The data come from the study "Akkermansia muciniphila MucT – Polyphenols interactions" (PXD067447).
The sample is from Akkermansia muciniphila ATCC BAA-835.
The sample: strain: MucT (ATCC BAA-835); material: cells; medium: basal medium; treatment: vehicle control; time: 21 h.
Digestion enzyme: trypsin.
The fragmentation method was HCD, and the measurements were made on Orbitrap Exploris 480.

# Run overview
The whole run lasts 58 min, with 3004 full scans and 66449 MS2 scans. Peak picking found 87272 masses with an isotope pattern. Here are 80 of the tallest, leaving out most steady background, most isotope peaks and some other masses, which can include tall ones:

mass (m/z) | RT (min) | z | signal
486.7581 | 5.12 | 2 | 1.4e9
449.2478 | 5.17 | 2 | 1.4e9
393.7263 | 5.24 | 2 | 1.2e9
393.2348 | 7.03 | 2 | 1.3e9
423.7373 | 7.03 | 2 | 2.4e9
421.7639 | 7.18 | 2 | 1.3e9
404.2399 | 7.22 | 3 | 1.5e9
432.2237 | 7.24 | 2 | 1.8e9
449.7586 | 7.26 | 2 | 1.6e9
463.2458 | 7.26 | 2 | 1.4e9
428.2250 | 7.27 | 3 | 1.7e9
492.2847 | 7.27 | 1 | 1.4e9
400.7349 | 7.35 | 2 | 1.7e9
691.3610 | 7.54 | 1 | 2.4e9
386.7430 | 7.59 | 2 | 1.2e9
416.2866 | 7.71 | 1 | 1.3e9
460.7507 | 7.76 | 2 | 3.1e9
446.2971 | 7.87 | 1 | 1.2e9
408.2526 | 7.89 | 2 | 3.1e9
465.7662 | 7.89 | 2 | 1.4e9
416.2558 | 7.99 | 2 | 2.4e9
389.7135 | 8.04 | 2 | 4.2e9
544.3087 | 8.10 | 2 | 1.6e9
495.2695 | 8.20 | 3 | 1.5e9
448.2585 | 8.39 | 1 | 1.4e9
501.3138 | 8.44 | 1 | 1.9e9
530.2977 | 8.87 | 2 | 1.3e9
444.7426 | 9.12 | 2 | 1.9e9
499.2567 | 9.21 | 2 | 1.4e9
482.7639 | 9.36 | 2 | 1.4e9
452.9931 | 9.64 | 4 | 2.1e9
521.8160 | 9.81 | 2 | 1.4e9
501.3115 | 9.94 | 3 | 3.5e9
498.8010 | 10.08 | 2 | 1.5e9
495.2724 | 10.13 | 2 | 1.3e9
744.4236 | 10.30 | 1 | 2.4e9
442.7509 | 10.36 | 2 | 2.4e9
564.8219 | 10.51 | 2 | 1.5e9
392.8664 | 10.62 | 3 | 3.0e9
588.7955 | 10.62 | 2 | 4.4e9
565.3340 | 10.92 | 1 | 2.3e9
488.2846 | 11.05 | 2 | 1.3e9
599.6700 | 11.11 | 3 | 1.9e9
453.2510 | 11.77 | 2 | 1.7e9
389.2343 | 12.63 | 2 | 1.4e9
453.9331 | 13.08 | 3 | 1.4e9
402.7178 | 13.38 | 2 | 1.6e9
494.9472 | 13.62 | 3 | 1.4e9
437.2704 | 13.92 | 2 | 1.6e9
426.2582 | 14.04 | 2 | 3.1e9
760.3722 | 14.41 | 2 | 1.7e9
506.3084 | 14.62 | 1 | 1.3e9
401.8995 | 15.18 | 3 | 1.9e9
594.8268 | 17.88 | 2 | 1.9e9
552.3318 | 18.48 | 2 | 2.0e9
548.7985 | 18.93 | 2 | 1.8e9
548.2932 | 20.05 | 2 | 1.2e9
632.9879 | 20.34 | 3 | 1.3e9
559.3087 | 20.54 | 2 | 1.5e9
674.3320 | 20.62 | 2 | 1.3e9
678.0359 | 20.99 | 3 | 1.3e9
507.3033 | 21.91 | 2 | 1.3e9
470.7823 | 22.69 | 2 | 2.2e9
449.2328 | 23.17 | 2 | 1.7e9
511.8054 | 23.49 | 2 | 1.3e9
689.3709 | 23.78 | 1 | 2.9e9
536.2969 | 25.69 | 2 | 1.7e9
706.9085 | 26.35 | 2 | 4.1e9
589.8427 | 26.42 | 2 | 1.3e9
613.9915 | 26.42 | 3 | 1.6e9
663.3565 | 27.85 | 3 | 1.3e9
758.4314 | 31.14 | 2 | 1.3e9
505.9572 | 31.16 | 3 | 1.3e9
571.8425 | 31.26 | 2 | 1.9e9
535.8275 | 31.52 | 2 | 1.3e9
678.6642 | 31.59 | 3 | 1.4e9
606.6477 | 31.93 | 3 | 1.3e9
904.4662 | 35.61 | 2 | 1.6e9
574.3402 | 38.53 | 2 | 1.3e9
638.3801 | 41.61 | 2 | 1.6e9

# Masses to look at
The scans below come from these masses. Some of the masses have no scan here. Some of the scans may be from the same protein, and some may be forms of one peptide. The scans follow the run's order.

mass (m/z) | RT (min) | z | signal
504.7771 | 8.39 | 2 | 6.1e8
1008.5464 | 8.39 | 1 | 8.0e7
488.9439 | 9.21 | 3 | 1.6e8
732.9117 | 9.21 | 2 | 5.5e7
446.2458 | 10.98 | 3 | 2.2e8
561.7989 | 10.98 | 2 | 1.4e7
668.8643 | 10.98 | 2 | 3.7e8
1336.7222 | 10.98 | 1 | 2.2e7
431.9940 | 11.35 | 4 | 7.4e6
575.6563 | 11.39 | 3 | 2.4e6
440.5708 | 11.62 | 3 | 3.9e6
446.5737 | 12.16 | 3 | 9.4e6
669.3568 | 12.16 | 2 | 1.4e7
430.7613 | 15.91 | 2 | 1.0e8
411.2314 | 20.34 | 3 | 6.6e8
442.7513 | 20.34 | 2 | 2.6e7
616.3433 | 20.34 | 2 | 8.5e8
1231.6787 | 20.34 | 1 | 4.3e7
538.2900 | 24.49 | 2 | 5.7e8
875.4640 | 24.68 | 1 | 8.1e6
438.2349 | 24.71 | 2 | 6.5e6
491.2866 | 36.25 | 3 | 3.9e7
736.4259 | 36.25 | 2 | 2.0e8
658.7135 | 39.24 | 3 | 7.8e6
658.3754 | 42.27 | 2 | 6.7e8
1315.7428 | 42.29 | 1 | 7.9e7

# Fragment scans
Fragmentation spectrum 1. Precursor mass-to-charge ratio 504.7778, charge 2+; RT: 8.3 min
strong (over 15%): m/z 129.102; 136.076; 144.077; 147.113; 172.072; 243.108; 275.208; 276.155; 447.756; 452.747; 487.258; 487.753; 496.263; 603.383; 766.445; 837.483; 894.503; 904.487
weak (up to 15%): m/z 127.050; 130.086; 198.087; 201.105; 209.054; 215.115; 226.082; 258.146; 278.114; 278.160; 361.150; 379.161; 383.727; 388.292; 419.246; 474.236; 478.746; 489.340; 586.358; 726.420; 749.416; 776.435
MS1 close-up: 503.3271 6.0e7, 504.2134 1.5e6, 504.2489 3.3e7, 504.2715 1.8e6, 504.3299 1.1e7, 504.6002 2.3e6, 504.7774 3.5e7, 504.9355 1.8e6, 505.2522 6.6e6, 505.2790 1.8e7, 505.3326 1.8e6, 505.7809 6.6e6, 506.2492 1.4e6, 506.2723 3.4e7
Proposed peptides:
  NGAYNTLKK: confident, 99%
From: Large ribosomal subunit protein bL28 (rpmB, B2URC9)
Identified fragments: y1-H2O 129.102 | y1-NH3 130.086 | Y immonium 136.076 | a2 144.077 | y1 147.113 | b2 172.072 | a3 215.115 | b3-NH3 226.082 | b3 243.108 | y2 275.208 | int YN 278.114 | int YNT-H2O 361.150 | int YNT 379.161 | y6²⁺ 383.727 | y3 388.292 | y7²⁺ 419.246 | y8²⁺ 447.756 | y4 489.340 | precursor-NH3²⁺ 496.263 | y5-NH3 586.358 | y5 603.383 | y6-NH3 749.416 | y6 766.445 | y7 837.483 | y8 894.503

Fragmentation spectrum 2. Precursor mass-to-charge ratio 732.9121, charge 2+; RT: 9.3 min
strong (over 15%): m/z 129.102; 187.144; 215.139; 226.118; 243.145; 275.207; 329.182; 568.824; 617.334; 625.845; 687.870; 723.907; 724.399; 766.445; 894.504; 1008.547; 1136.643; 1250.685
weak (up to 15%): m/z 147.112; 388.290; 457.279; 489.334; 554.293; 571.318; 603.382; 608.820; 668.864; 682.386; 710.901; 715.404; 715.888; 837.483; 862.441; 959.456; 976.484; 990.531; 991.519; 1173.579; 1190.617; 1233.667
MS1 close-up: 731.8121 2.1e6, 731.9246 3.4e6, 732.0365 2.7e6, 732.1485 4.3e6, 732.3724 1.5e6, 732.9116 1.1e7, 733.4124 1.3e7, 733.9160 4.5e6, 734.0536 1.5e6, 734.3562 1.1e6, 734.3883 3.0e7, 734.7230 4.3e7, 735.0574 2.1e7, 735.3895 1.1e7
Relative to scan 1, the neutral mass is about 456.27 Da heavier. The peaks in common include that scan's y1, y2, y3, y4, y5, y6, y7 and y8.
Proposed peptides:
  TINKNGAYNTLKK: confident, 99%
From: Large ribosomal subunit protein bL28 (rpmB, B2URC9)
Identified fragments: y1-H2O 129.102 | y1 147.112 | a2 187.144 | b2 215.139 | int NK 243.145 | y2 275.207 | b3 329.182 | y3 388.290 | b4 457.279 | y4 489.334 | b5-NH3 554.293 | y10²⁺ 568.824 | b5 571.318 | y5 603.382 | y11-NH3²⁺ 617.334 | y11²⁺ 625.845 | y12²⁺ 682.386 | precursor-H2O²⁺ 723.907 | precursor-NH3²⁺ 724.399 | y6 766.445 | y7 837.483 | b8 862.441 | y8 894.504 | b9-NH3 959.456 | b9 976.484 | y9-H2O 990.531 | y9-NH3 991.519 | y9 1008.547 | y10 1136.643 | b11-NH3 1173.579 | b11 1190.617 | y11-NH3 1233.667 | y11 1250.685

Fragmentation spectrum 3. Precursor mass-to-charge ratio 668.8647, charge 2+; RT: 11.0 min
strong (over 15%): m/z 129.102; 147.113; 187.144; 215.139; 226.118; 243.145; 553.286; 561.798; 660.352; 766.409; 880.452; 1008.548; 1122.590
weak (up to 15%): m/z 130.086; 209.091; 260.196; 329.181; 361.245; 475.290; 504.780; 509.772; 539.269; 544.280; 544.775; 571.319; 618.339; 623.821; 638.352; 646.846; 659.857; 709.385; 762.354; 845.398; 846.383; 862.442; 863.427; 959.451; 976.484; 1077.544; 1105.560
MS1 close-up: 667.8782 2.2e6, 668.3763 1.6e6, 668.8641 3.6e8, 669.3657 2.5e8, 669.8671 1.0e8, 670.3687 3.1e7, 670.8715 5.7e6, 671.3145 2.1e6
Compared with scan 2, the neutral mass is about 128.09 Da lighter. The peaks in common include scan 2's b2, b3, b5, b8, b9 and y1. Moved by the same mass: that scan's y3 to 260.196 (y2 here), y4 to 361.245 (y3 here), y5 to 475.290 (y4 here), y6 to 638.352 (y5 here), y7 to 709.385 (y6 here).
Proposed peptides:
  TINKNGAYNTLK: confident, 99%
From: Large ribosomal subunit protein bL28 (rpmB, B2URC9)
Identified fragments: y1-H2O 129.102 | y1-NH3 130.086 | y1 147.113 | a2 187.144 | b2 215.139 | int NK 243.145 | y2 260.196 | b3 329.181 | y3 361.245 | y4 475.290 | y9²⁺ 504.780 | b10²⁺ 539.269 | y10-NH3²⁺ 553.286 | y10²⁺ 561.798 | b5 571.319 | y11²⁺ 618.339 | y5 638.352 | precursor-H2O²⁺ 659.857 | precursor-NH3²⁺ 660.352 | y6 709.385 | y7 766.409 | b8 862.442 | y8-NH3 863.427 | y8 880.452 | b9-NH3 959.451 | b9 976.484 | y9 1008.548 | y10-NH3 1105.560 | y10 1122.590

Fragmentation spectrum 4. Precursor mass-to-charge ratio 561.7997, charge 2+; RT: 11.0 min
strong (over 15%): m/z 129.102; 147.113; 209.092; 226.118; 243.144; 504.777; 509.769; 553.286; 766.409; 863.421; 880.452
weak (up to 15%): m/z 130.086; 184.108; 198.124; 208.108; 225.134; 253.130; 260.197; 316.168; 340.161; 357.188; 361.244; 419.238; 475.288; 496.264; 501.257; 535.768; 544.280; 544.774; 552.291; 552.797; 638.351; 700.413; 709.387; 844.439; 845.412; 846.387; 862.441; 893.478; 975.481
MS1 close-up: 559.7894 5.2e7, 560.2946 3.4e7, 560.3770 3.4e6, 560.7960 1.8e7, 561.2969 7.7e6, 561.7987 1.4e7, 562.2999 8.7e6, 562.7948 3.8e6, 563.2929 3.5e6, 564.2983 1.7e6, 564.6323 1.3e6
Compared with scan 3, the neutral mass is about 214.13 Da lighter. The two peak together, so the shorter may have broken off the longer in the ion source. The peaks in common include that scan's y2, y3, y4, y5, y6, y7, y8 and y9²⁺. Moved by the same mass: that scan's b5 to 357.188 (b3 here).
Proposed peptides:
  NKNGAYNTLK: confident, 99%
From: Large ribosomal subunit protein bL28 (rpmB, B2URC9)
Identified fragments: y1-H2O 129.102 | y1-NH3 130.086 | y1 147.113 | b2-H2O 225.134 | b2-NH3 226.118 | b2 243.144 | y2 260.197 | b3-NH3 340.161 | b3 357.188 | y3 361.244 | y4 475.288 | y9-NH3²⁺ 496.264 | y9²⁺ 504.777 | precursor-H2O²⁺ 552.797 | precursor-NH3²⁺ 553.286 | y5 638.351 | y6 709.387 | y7 766.409 | y8-H2O 862.441 | y8-NH3 863.421 | y8 880.452

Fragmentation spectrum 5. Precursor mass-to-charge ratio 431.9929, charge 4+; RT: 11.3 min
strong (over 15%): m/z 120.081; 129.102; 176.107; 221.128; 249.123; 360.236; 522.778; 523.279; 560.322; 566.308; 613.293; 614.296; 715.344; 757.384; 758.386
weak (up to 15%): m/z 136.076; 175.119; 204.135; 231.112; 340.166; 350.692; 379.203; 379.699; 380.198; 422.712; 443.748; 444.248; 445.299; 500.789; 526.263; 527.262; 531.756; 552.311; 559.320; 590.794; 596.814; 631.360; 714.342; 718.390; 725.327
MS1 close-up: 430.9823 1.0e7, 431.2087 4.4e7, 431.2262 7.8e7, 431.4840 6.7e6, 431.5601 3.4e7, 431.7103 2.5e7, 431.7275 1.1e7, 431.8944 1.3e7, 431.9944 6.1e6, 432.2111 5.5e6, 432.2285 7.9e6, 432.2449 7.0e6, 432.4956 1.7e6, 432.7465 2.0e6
Proposed peptides:
  SRICIIRGTMPHKGR: fairly confident, 90%
From: Large ribosomal subunit protein bL28 (rpmB, B2URC9)
Identified fragments: y1 175.119 | y3 360.236 | b9²⁺ 500.789 | b10²⁺ 566.308

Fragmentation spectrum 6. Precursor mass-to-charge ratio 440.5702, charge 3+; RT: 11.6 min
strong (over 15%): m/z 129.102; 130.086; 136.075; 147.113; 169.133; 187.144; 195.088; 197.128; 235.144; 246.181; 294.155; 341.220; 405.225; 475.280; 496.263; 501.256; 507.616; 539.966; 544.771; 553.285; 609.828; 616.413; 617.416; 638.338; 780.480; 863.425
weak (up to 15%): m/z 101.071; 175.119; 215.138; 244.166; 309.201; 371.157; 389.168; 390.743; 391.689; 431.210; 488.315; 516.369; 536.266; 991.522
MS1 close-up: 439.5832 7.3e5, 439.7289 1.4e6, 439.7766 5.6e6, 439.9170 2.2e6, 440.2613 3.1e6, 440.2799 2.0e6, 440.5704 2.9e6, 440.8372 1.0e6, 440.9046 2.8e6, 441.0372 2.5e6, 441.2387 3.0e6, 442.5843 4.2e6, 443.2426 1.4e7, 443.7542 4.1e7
Against scan 3, this peptide measures about 17.03 Da lighter. The peaks in common include scan 3's b2 and y1. Shifted by that mass, divided by the ion's charge: scan 3's y8 to 863.425, y9 to 991.522, y9²⁺ to 496.263, y10²⁺ to 553.285, y11²⁺ to 609.828.
Proposed peptides:
  TINKN(-nh3)GAYNTLK: leaning, 65%
  TINKNGAYN(-nh3)TLK: doubtful, 5%
Positional isomers that this scan does not fully resolve.
From: Large ribosomal subunit protein bL28 (rpmB, B2URC9), if the peptide is right
Identified fragments (best match): y1-H2O 129.102 | y1-NH3 130.086 | Y immonium 136.075 | y1 147.113 | a2 187.144 | b2-H2O 197.128 | b2 215.138 | y9²⁺ 496.263 | y10-NH3²⁺ 544.771 | y10²⁺ 553.285 | y11²⁺ 609.828 | y8 863.425 | y9 991.522

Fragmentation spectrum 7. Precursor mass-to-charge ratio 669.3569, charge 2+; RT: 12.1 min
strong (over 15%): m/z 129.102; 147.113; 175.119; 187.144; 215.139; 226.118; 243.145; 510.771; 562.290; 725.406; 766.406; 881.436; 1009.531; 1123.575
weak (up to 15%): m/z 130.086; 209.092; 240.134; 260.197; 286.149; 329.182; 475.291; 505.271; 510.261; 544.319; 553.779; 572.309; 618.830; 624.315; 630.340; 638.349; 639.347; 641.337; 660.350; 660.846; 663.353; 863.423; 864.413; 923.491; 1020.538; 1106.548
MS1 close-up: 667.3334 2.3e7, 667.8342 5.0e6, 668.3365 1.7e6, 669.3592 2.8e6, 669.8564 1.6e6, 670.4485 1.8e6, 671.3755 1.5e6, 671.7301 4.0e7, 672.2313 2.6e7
Compared with scan 3, the neutral mass is about 0.98 Da heavier. Recurring here: scan 3's b2, b3, y1, y2, y4, y5 and y7. Shifted by that mass, divided by the ion's charge: scan 3's b5 to 572.309, b8 to 863.423, y8 to 881.436, y9 to 1009.531, y9²⁺ to 505.271.
Proposed peptides:
  TINKN(deam)GAYNTLK: confident, 99%
From: Large ribosomal subunit protein bL28 (rpmB, B2URC9)
Identified fragments: y1-H2O 129.102 | y1-NH3 130.086 | y1 147.113 | a2 187.144 | b2 215.139 | int NK 243.145 | y2 260.197 | b3 329.182 | y4 475.291 | y9²⁺ 505.271 | y10-NH3²⁺ 553.779 | y10²⁺ 562.290 | b5 572.309 | y11²⁺ 618.830 | y5 638.349 | precursor-H2O²⁺ 660.350 | precursor-NH3²⁺ 660.846 | y7 766.406 | b8 863.423 | y8-NH3 864.413 | y8 881.436 | y9 1009.531 | y10-NH3 1106.548 | y10 1123.575

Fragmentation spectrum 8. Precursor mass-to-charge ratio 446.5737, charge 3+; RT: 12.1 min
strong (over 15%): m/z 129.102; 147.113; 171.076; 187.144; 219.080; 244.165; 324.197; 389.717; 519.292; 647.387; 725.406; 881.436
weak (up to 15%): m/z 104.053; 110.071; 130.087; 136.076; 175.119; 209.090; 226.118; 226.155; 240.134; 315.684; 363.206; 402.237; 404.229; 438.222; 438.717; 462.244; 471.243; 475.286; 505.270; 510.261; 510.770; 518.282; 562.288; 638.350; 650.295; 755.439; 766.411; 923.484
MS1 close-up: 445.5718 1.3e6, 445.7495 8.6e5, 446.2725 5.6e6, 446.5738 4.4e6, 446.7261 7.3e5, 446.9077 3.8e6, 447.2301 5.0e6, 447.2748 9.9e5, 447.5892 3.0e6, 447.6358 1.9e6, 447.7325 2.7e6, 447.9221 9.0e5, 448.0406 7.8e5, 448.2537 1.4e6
The same neutral mass as scan 7, at another charge and at about the same time. Shared peaks include that scan's y1, y4, y5, y7, y8, y9²⁺ and y10²⁺.
Proposed peptides:
  TINKN(deam)GAYNTLK: confident, 98%
From: Large ribosomal subunit protein bL28 (rpmB, B2URC9)
Identified fragments: y1-H2O 129.102 | y1-NH3 130.087 | Y immonium 136.076 | y1 147.113 | a2 187.144 | y4 475.286 | y9²⁺ 505.270 | y10²⁺ 562.288 | y5 638.350 | y7 766.411 | y8 881.436

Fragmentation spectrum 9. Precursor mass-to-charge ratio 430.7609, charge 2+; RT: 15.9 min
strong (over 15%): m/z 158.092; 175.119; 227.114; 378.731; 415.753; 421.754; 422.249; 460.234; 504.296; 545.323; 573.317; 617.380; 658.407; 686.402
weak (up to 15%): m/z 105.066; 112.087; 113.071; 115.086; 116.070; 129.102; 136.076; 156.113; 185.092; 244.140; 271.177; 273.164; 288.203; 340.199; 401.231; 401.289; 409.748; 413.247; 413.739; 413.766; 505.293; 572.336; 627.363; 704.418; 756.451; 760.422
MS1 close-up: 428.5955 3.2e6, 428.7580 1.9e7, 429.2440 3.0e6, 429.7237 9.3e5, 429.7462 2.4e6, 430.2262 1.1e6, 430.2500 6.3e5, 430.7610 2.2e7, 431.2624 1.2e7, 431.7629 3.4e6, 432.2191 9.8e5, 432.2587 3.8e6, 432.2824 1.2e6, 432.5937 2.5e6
Proposed peptides:
  SRICIIR: confident, 99%
From: Large ribosomal subunit protein bL28 (rpmB, B2URC9)
Identified fragments: R-NH3 immonium 112.087 | y1-NH3 158.092 | y1 175.119 | b2-NH3 227.114 | b2 244.140 | y2-NH3 271.177 | y2 288.203 | b3-NH3 340.199 | y6-NH3²⁺ 378.731 | y3 401.289 | precursor-H2O²⁺ 421.754 | precursor-NH3²⁺ 422.249 | b4 460.234 | y4 504.296 | a5 545.323 | b5 573.317 | y5 617.380 | a6 658.407 | b6 686.402 | y6-NH3 756.451

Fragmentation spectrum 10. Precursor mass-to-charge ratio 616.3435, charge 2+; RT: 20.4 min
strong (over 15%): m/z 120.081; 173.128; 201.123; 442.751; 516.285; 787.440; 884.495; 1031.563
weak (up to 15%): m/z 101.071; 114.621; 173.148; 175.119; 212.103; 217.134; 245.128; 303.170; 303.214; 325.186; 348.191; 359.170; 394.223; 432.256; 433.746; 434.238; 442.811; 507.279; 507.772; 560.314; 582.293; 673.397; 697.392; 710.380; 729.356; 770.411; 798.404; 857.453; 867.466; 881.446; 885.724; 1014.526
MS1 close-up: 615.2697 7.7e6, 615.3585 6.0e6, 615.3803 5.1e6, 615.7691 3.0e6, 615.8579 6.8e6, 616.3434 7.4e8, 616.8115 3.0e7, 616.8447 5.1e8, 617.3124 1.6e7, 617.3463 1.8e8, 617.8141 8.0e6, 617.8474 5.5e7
Proposed peptides:
  TVFPNLQEKR: confident, 99%
From: Large ribosomal subunit protein bL28 (rpmB, B2URC9)
Identified fragments: Q immonium 101.071 | F immonium 120.081 | a2 173.128 | y1 175.119 | b2 201.123 | int PN 212.103 | int FP-CO 217.134 | int FP 245.128 | y2 303.214 | int PNL 325.186 | b3 348.191 | int FPN 359.170 | y6²⁺ 394.223 | y3 432.256 | y7-H2O²⁺ 433.746 | y7-NH3²⁺ 434.238 | y7²⁺ 442.751 | y8-H2O²⁺ 507.279 | y8-NH3²⁺ 507.772 | y8²⁺ 516.285 | y4 560.314 | y5 673.397 | int PNLQEK 710.380 | y6-NH3 770.411 | y6 787.440 | y7-NH3 867.466 | y7 884.495 | y8 1031.563

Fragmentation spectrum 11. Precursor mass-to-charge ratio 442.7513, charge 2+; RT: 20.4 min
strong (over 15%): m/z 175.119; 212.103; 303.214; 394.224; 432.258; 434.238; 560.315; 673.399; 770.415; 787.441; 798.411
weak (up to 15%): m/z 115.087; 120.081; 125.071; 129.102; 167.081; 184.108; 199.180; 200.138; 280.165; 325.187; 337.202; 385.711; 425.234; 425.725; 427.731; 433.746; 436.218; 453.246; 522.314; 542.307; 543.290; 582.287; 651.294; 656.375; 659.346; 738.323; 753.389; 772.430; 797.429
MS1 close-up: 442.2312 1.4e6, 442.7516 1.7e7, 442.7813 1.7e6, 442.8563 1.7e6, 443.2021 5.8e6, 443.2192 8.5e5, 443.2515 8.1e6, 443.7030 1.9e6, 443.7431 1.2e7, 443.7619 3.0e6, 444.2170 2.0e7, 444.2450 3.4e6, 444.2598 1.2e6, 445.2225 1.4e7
Against scan 10, the neutral mass is about 347.18 Da lighter. The two peak together, so the shorter may have broken off the longer in the ion source. Recurring here: scan 10's y1, y2, y3, y4, y5, y6 and y6²⁺.
Proposed peptides:
  PNLQEKR: confident, 99%
From: Large ribosomal subunit protein bL28 (rpmB, B2URC9)
Identified fragments: y1 175.119 | a2 184.108 | b2 212.103 | y2 303.214 | b3 325.187 | y5²⁺ 337.202 | y6-NH3²⁺ 385.711 | y6²⁺ 394.224 | y3 432.258 | precursor-H2O²⁺ 433.746 | precursor-NH3²⁺ 434.238 | b4-NH3 436.218 | b4 453.246 | y4-H2O 542.307 | y4-NH3 543.290 | y4 560.315 | b5 582.287 | y5-NH3 656.375 | y5 673.399 | y6-NH3 770.415 | y6 787.441

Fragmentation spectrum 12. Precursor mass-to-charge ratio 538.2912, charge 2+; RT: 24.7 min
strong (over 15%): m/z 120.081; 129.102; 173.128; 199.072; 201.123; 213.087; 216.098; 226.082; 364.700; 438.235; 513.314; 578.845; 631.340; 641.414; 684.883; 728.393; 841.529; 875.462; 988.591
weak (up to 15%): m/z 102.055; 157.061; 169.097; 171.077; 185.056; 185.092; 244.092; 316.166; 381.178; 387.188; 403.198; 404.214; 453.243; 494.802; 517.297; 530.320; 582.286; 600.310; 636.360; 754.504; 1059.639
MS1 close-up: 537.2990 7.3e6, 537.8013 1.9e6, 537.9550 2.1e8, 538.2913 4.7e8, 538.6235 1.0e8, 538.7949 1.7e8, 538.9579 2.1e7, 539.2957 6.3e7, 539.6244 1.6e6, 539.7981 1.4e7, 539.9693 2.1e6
Against scan 10, this peptide measures about 156.10 Da lighter. Shared peaks include that scan's b2. Shifted by that mass, divided by the ion's charge: that scan's y4 to 404.214 (y3 here), y5 to 517.297 (y4 here), y6 to 631.340 (y5 here), y7 to 728.393 (y6 here), y7²⁺ to 364.700 (y6²⁺ here).
Proposed peptides:
  TVFPNLQEK: confident, 99%
From: Large ribosomal subunit protein bL28 (rpmB, B2URC9)
Identified fragments: E immonium 102.055 | F immonium 120.081 | y1-H2O 129.102 | a2 173.128 | b2 201.123 | y6²⁺ 364.700 | y3-NH3 387.188 | y3 404.214 | y7²⁺ 438.235 | int PNLQ 453.243 | y4 517.297 | int PNLQE 582.286 | y5 631.340 | y6 728.393 | y7 875.462

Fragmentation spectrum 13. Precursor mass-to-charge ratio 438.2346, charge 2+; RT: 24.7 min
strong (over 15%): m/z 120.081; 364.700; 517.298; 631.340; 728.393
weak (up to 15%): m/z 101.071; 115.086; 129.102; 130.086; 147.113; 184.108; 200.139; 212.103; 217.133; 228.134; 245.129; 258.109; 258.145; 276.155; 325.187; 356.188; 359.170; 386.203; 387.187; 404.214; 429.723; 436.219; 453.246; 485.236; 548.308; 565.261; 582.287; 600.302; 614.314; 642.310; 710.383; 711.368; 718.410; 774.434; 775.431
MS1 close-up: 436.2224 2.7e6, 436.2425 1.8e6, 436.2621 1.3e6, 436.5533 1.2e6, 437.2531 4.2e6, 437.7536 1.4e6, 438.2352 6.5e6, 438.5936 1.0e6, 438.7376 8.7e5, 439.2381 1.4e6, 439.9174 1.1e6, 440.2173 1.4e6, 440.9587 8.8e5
Relative to scan 12, this peptide measures about 200.11 Da lighter. The peaks in common include that scan's y3, y4, y5, y6 and y6²⁺.
Proposed peptides:
  FPNLQEK: confident, 99%
From: Large ribosomal subunit protein bL28 (rpmB, B2URC9)
Identified fragments: Q immonium 101.071 | F immonium 120.081 | y1-H2O 129.102 | y1-NH3 130.086 | y1 147.113 | int PN-CO 184.108 | int NL-CO 200.139 | int PN 212.103 | a2 217.133 | int NL 228.134 | b2 245.129 | int QE 258.109 | y2-H2O 258.145 | y2 276.155 | int PNL 325.187 | y6-NH3²⁺ 356.188 | b3 359.170 | y6²⁺ 364.700 | y3-H2O 386.203 | y3-NH3 387.187 | y3 404.214 | precursor-NH3²⁺ 429.723 | int PNLQ 453.246 | int NLQE 485.236 | y4 517.298 | int PNLQE 582.287 | y5-NH3 614.314 | y5 631.340 | y6-H2O 710.383 | y6-NH3 711.368 | y6 728.393

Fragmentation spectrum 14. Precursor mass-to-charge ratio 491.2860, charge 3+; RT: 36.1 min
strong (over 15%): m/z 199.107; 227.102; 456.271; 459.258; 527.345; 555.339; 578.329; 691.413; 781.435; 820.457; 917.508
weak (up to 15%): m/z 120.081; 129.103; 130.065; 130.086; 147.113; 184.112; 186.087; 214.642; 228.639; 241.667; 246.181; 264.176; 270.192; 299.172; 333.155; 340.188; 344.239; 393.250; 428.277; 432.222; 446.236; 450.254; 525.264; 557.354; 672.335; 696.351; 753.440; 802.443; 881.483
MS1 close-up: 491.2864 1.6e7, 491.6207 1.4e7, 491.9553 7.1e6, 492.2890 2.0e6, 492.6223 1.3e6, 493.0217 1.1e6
Proposed peptides:
  RIWVPELGQFVK: confident, 99%
From: Large ribosomal subunit protein bL28 (rpmB, B2URC9)
Identified fragments: F immonium 120.081 | y1-H2O 129.103 | y1-NH3 130.086 | y1 147.113 | int GQ 186.087 | int PE-CO 199.107 | int PE 227.102 | b3²⁺ 228.639 | y2 246.181 | b2 270.192 | int LGQ 299.172 | int GQF 333.155 | int PEL 340.188 | y3 393.250 | a3 428.277 | int GQFV 432.222 | int LGQF 446.236 | y8-H2O²⁺ 450.254 | b3 456.271 | y8²⁺ 459.258 | int PELGQ 525.264 | a4 527.345 | b4 555.339 | y5 578.329 | int PELGQF 672.335 | y6 691.413 | a6 753.440 | b6 781.435 | y7-H2O 802.443 | y7 820.457 | y8 917.508

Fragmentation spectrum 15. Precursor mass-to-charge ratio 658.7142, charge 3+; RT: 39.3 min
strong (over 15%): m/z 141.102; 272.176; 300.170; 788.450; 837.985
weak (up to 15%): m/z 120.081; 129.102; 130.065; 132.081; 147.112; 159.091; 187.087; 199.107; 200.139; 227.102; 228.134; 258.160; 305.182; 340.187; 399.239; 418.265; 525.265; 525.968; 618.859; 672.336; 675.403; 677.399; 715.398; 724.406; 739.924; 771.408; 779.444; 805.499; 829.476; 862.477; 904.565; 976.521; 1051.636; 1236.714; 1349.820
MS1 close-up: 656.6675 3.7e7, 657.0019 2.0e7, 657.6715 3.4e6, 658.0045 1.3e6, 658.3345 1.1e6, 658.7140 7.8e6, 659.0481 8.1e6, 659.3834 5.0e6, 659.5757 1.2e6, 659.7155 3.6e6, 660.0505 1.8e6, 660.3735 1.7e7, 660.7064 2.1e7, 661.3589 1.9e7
Proposed peptides:
  IWVPELGQFVKMKISAK: confident, 99%
From: Large ribosomal subunit protein bL28 (rpmB, B2URC9)
Identified fragments: F immonium 120.081 | y1-H2O 129.102 | y1 147.112 | W immonium 159.091 | int PE-CO 199.107 | y2-H2O 200.139 | int PE 227.102 | a2 272.176 | b2 300.170 | y3 305.182 | int PEL 340.187 | b3 399.239 | y4 418.265 | int PELGQ 525.265 | y14³⁺ 525.968 | y11²⁺ 618.859 | int PELGQF 672.336 | y12²⁺ 675.403 | y6 677.399 | y13²⁺ 739.924 | y14-H2O²⁺ 779.444 | y14²⁺ 788.450 | y7 805.499 | y15-NH3²⁺ 829.476 | y15²⁺ 837.985 | y8 904.565 | y9 1051.636 | y11 1236.714

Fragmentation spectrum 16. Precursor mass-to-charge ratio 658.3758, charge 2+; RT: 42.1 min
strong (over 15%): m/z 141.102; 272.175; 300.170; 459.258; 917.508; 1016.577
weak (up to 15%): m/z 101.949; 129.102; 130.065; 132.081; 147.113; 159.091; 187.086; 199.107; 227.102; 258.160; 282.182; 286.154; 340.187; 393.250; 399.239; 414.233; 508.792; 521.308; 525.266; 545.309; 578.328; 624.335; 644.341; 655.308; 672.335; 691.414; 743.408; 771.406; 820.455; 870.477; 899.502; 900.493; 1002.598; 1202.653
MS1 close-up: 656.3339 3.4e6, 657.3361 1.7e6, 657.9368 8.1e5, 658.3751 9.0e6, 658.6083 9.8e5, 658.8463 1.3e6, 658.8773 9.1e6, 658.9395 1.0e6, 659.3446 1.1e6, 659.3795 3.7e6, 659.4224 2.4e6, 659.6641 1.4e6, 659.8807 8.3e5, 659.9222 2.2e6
Relative to scan 14, the neutral mass is about 156.10 Da lighter. Shared peaks include scan 14's y1, y3, y5, y6, y7, y8 and y8²⁺. Shifted by that mass: scan 14's b3 to 300.170 (b2 here), b4 to 399.239 (b3 here).
Proposed peptides:
  IWVPELGQFVK: confident, 99%
From: Large ribosomal subunit protein bL28 (rpmB, B2URC9)
Identified fragments: y1-H2O 129.102 | y1 147.113 | W immonium 159.091 | int PE-CO 199.107 | int PE 227.102 | int WV-CO 258.160 | a2 272.175 | int WV 286.154 | b2 300.170 | int PEL 340.187 | y3 393.250 | b3 399.239 | y8²⁺ 459.258 | y9²⁺ 508.792 | y4 521.308 | int PELGQ 525.266 | y5 578.328 | int PELGQF 672.335 | y6 691.414 | y7 820.455 | y8-H2O 899.502 | y8 917.508 | y9 1016.577 | y10 1202.653

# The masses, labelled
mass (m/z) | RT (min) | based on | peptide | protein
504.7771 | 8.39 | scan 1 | NGAYNTLKK | rpmB
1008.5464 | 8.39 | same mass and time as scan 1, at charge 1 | NGAYNTLKK | rpmB
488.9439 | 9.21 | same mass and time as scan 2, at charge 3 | TINKNGAYNTLKK | rpmB
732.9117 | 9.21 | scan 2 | TINKNGAYNTLKK | rpmB
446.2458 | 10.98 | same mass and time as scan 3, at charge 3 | TINKNGAYNTLK | rpmB
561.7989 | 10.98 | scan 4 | NKNGAYNTLK | rpmB
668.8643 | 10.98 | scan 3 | TINKNGAYNTLK | rpmB
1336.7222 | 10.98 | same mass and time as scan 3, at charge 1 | TINKNGAYNTLK | rpmB
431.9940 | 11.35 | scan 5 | SRICIIRGTMPHKGR | rpmB
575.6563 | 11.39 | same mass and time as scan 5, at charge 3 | SRICIIRGTMPHKGR | rpmB
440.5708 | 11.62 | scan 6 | TINKN(-nh3)GAYNTLK (uncertain) | rpmB, if the peptide is right
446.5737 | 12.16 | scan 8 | TINKN(deam)GAYNTLK | rpmB
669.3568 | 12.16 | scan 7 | TINKN(deam)GAYNTLK | rpmB
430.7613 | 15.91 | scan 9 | SRICIIR | rpmB
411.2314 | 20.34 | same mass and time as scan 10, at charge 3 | TVFPNLQEKR | rpmB
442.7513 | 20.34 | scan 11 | PNLQEKR | rpmB
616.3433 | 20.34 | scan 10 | TVFPNLQEKR | rpmB
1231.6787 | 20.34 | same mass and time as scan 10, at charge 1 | TVFPNLQEKR | rpmB
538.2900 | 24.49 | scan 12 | TVFPNLQEK | rpmB
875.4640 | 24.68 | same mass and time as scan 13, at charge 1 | FPNLQEK | rpmB
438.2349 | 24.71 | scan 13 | FPNLQEK | rpmB
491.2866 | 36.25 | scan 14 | RIWVPELGQFVK | rpmB
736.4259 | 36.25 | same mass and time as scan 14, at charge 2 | RIWVPELGQFVK | rpmB
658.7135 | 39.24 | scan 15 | IWVPELGQFVKMKISAK | rpmB
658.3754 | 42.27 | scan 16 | IWVPELGQFVK | rpmB
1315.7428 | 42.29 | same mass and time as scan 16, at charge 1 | IWVPELGQFVK | rpmB

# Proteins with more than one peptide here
- Scans 1, 2, 3, 4, 5, 7, 8, 9, 10, 11, 12, 13, 14, 15 and 16: 13 peptides of Large ribosomal subunit protein bL28 (rpmB, B2URC9). These scans cover residues 2-16, 41-67 and 71-83 of its 87 residues. Scan 6 may belong here too.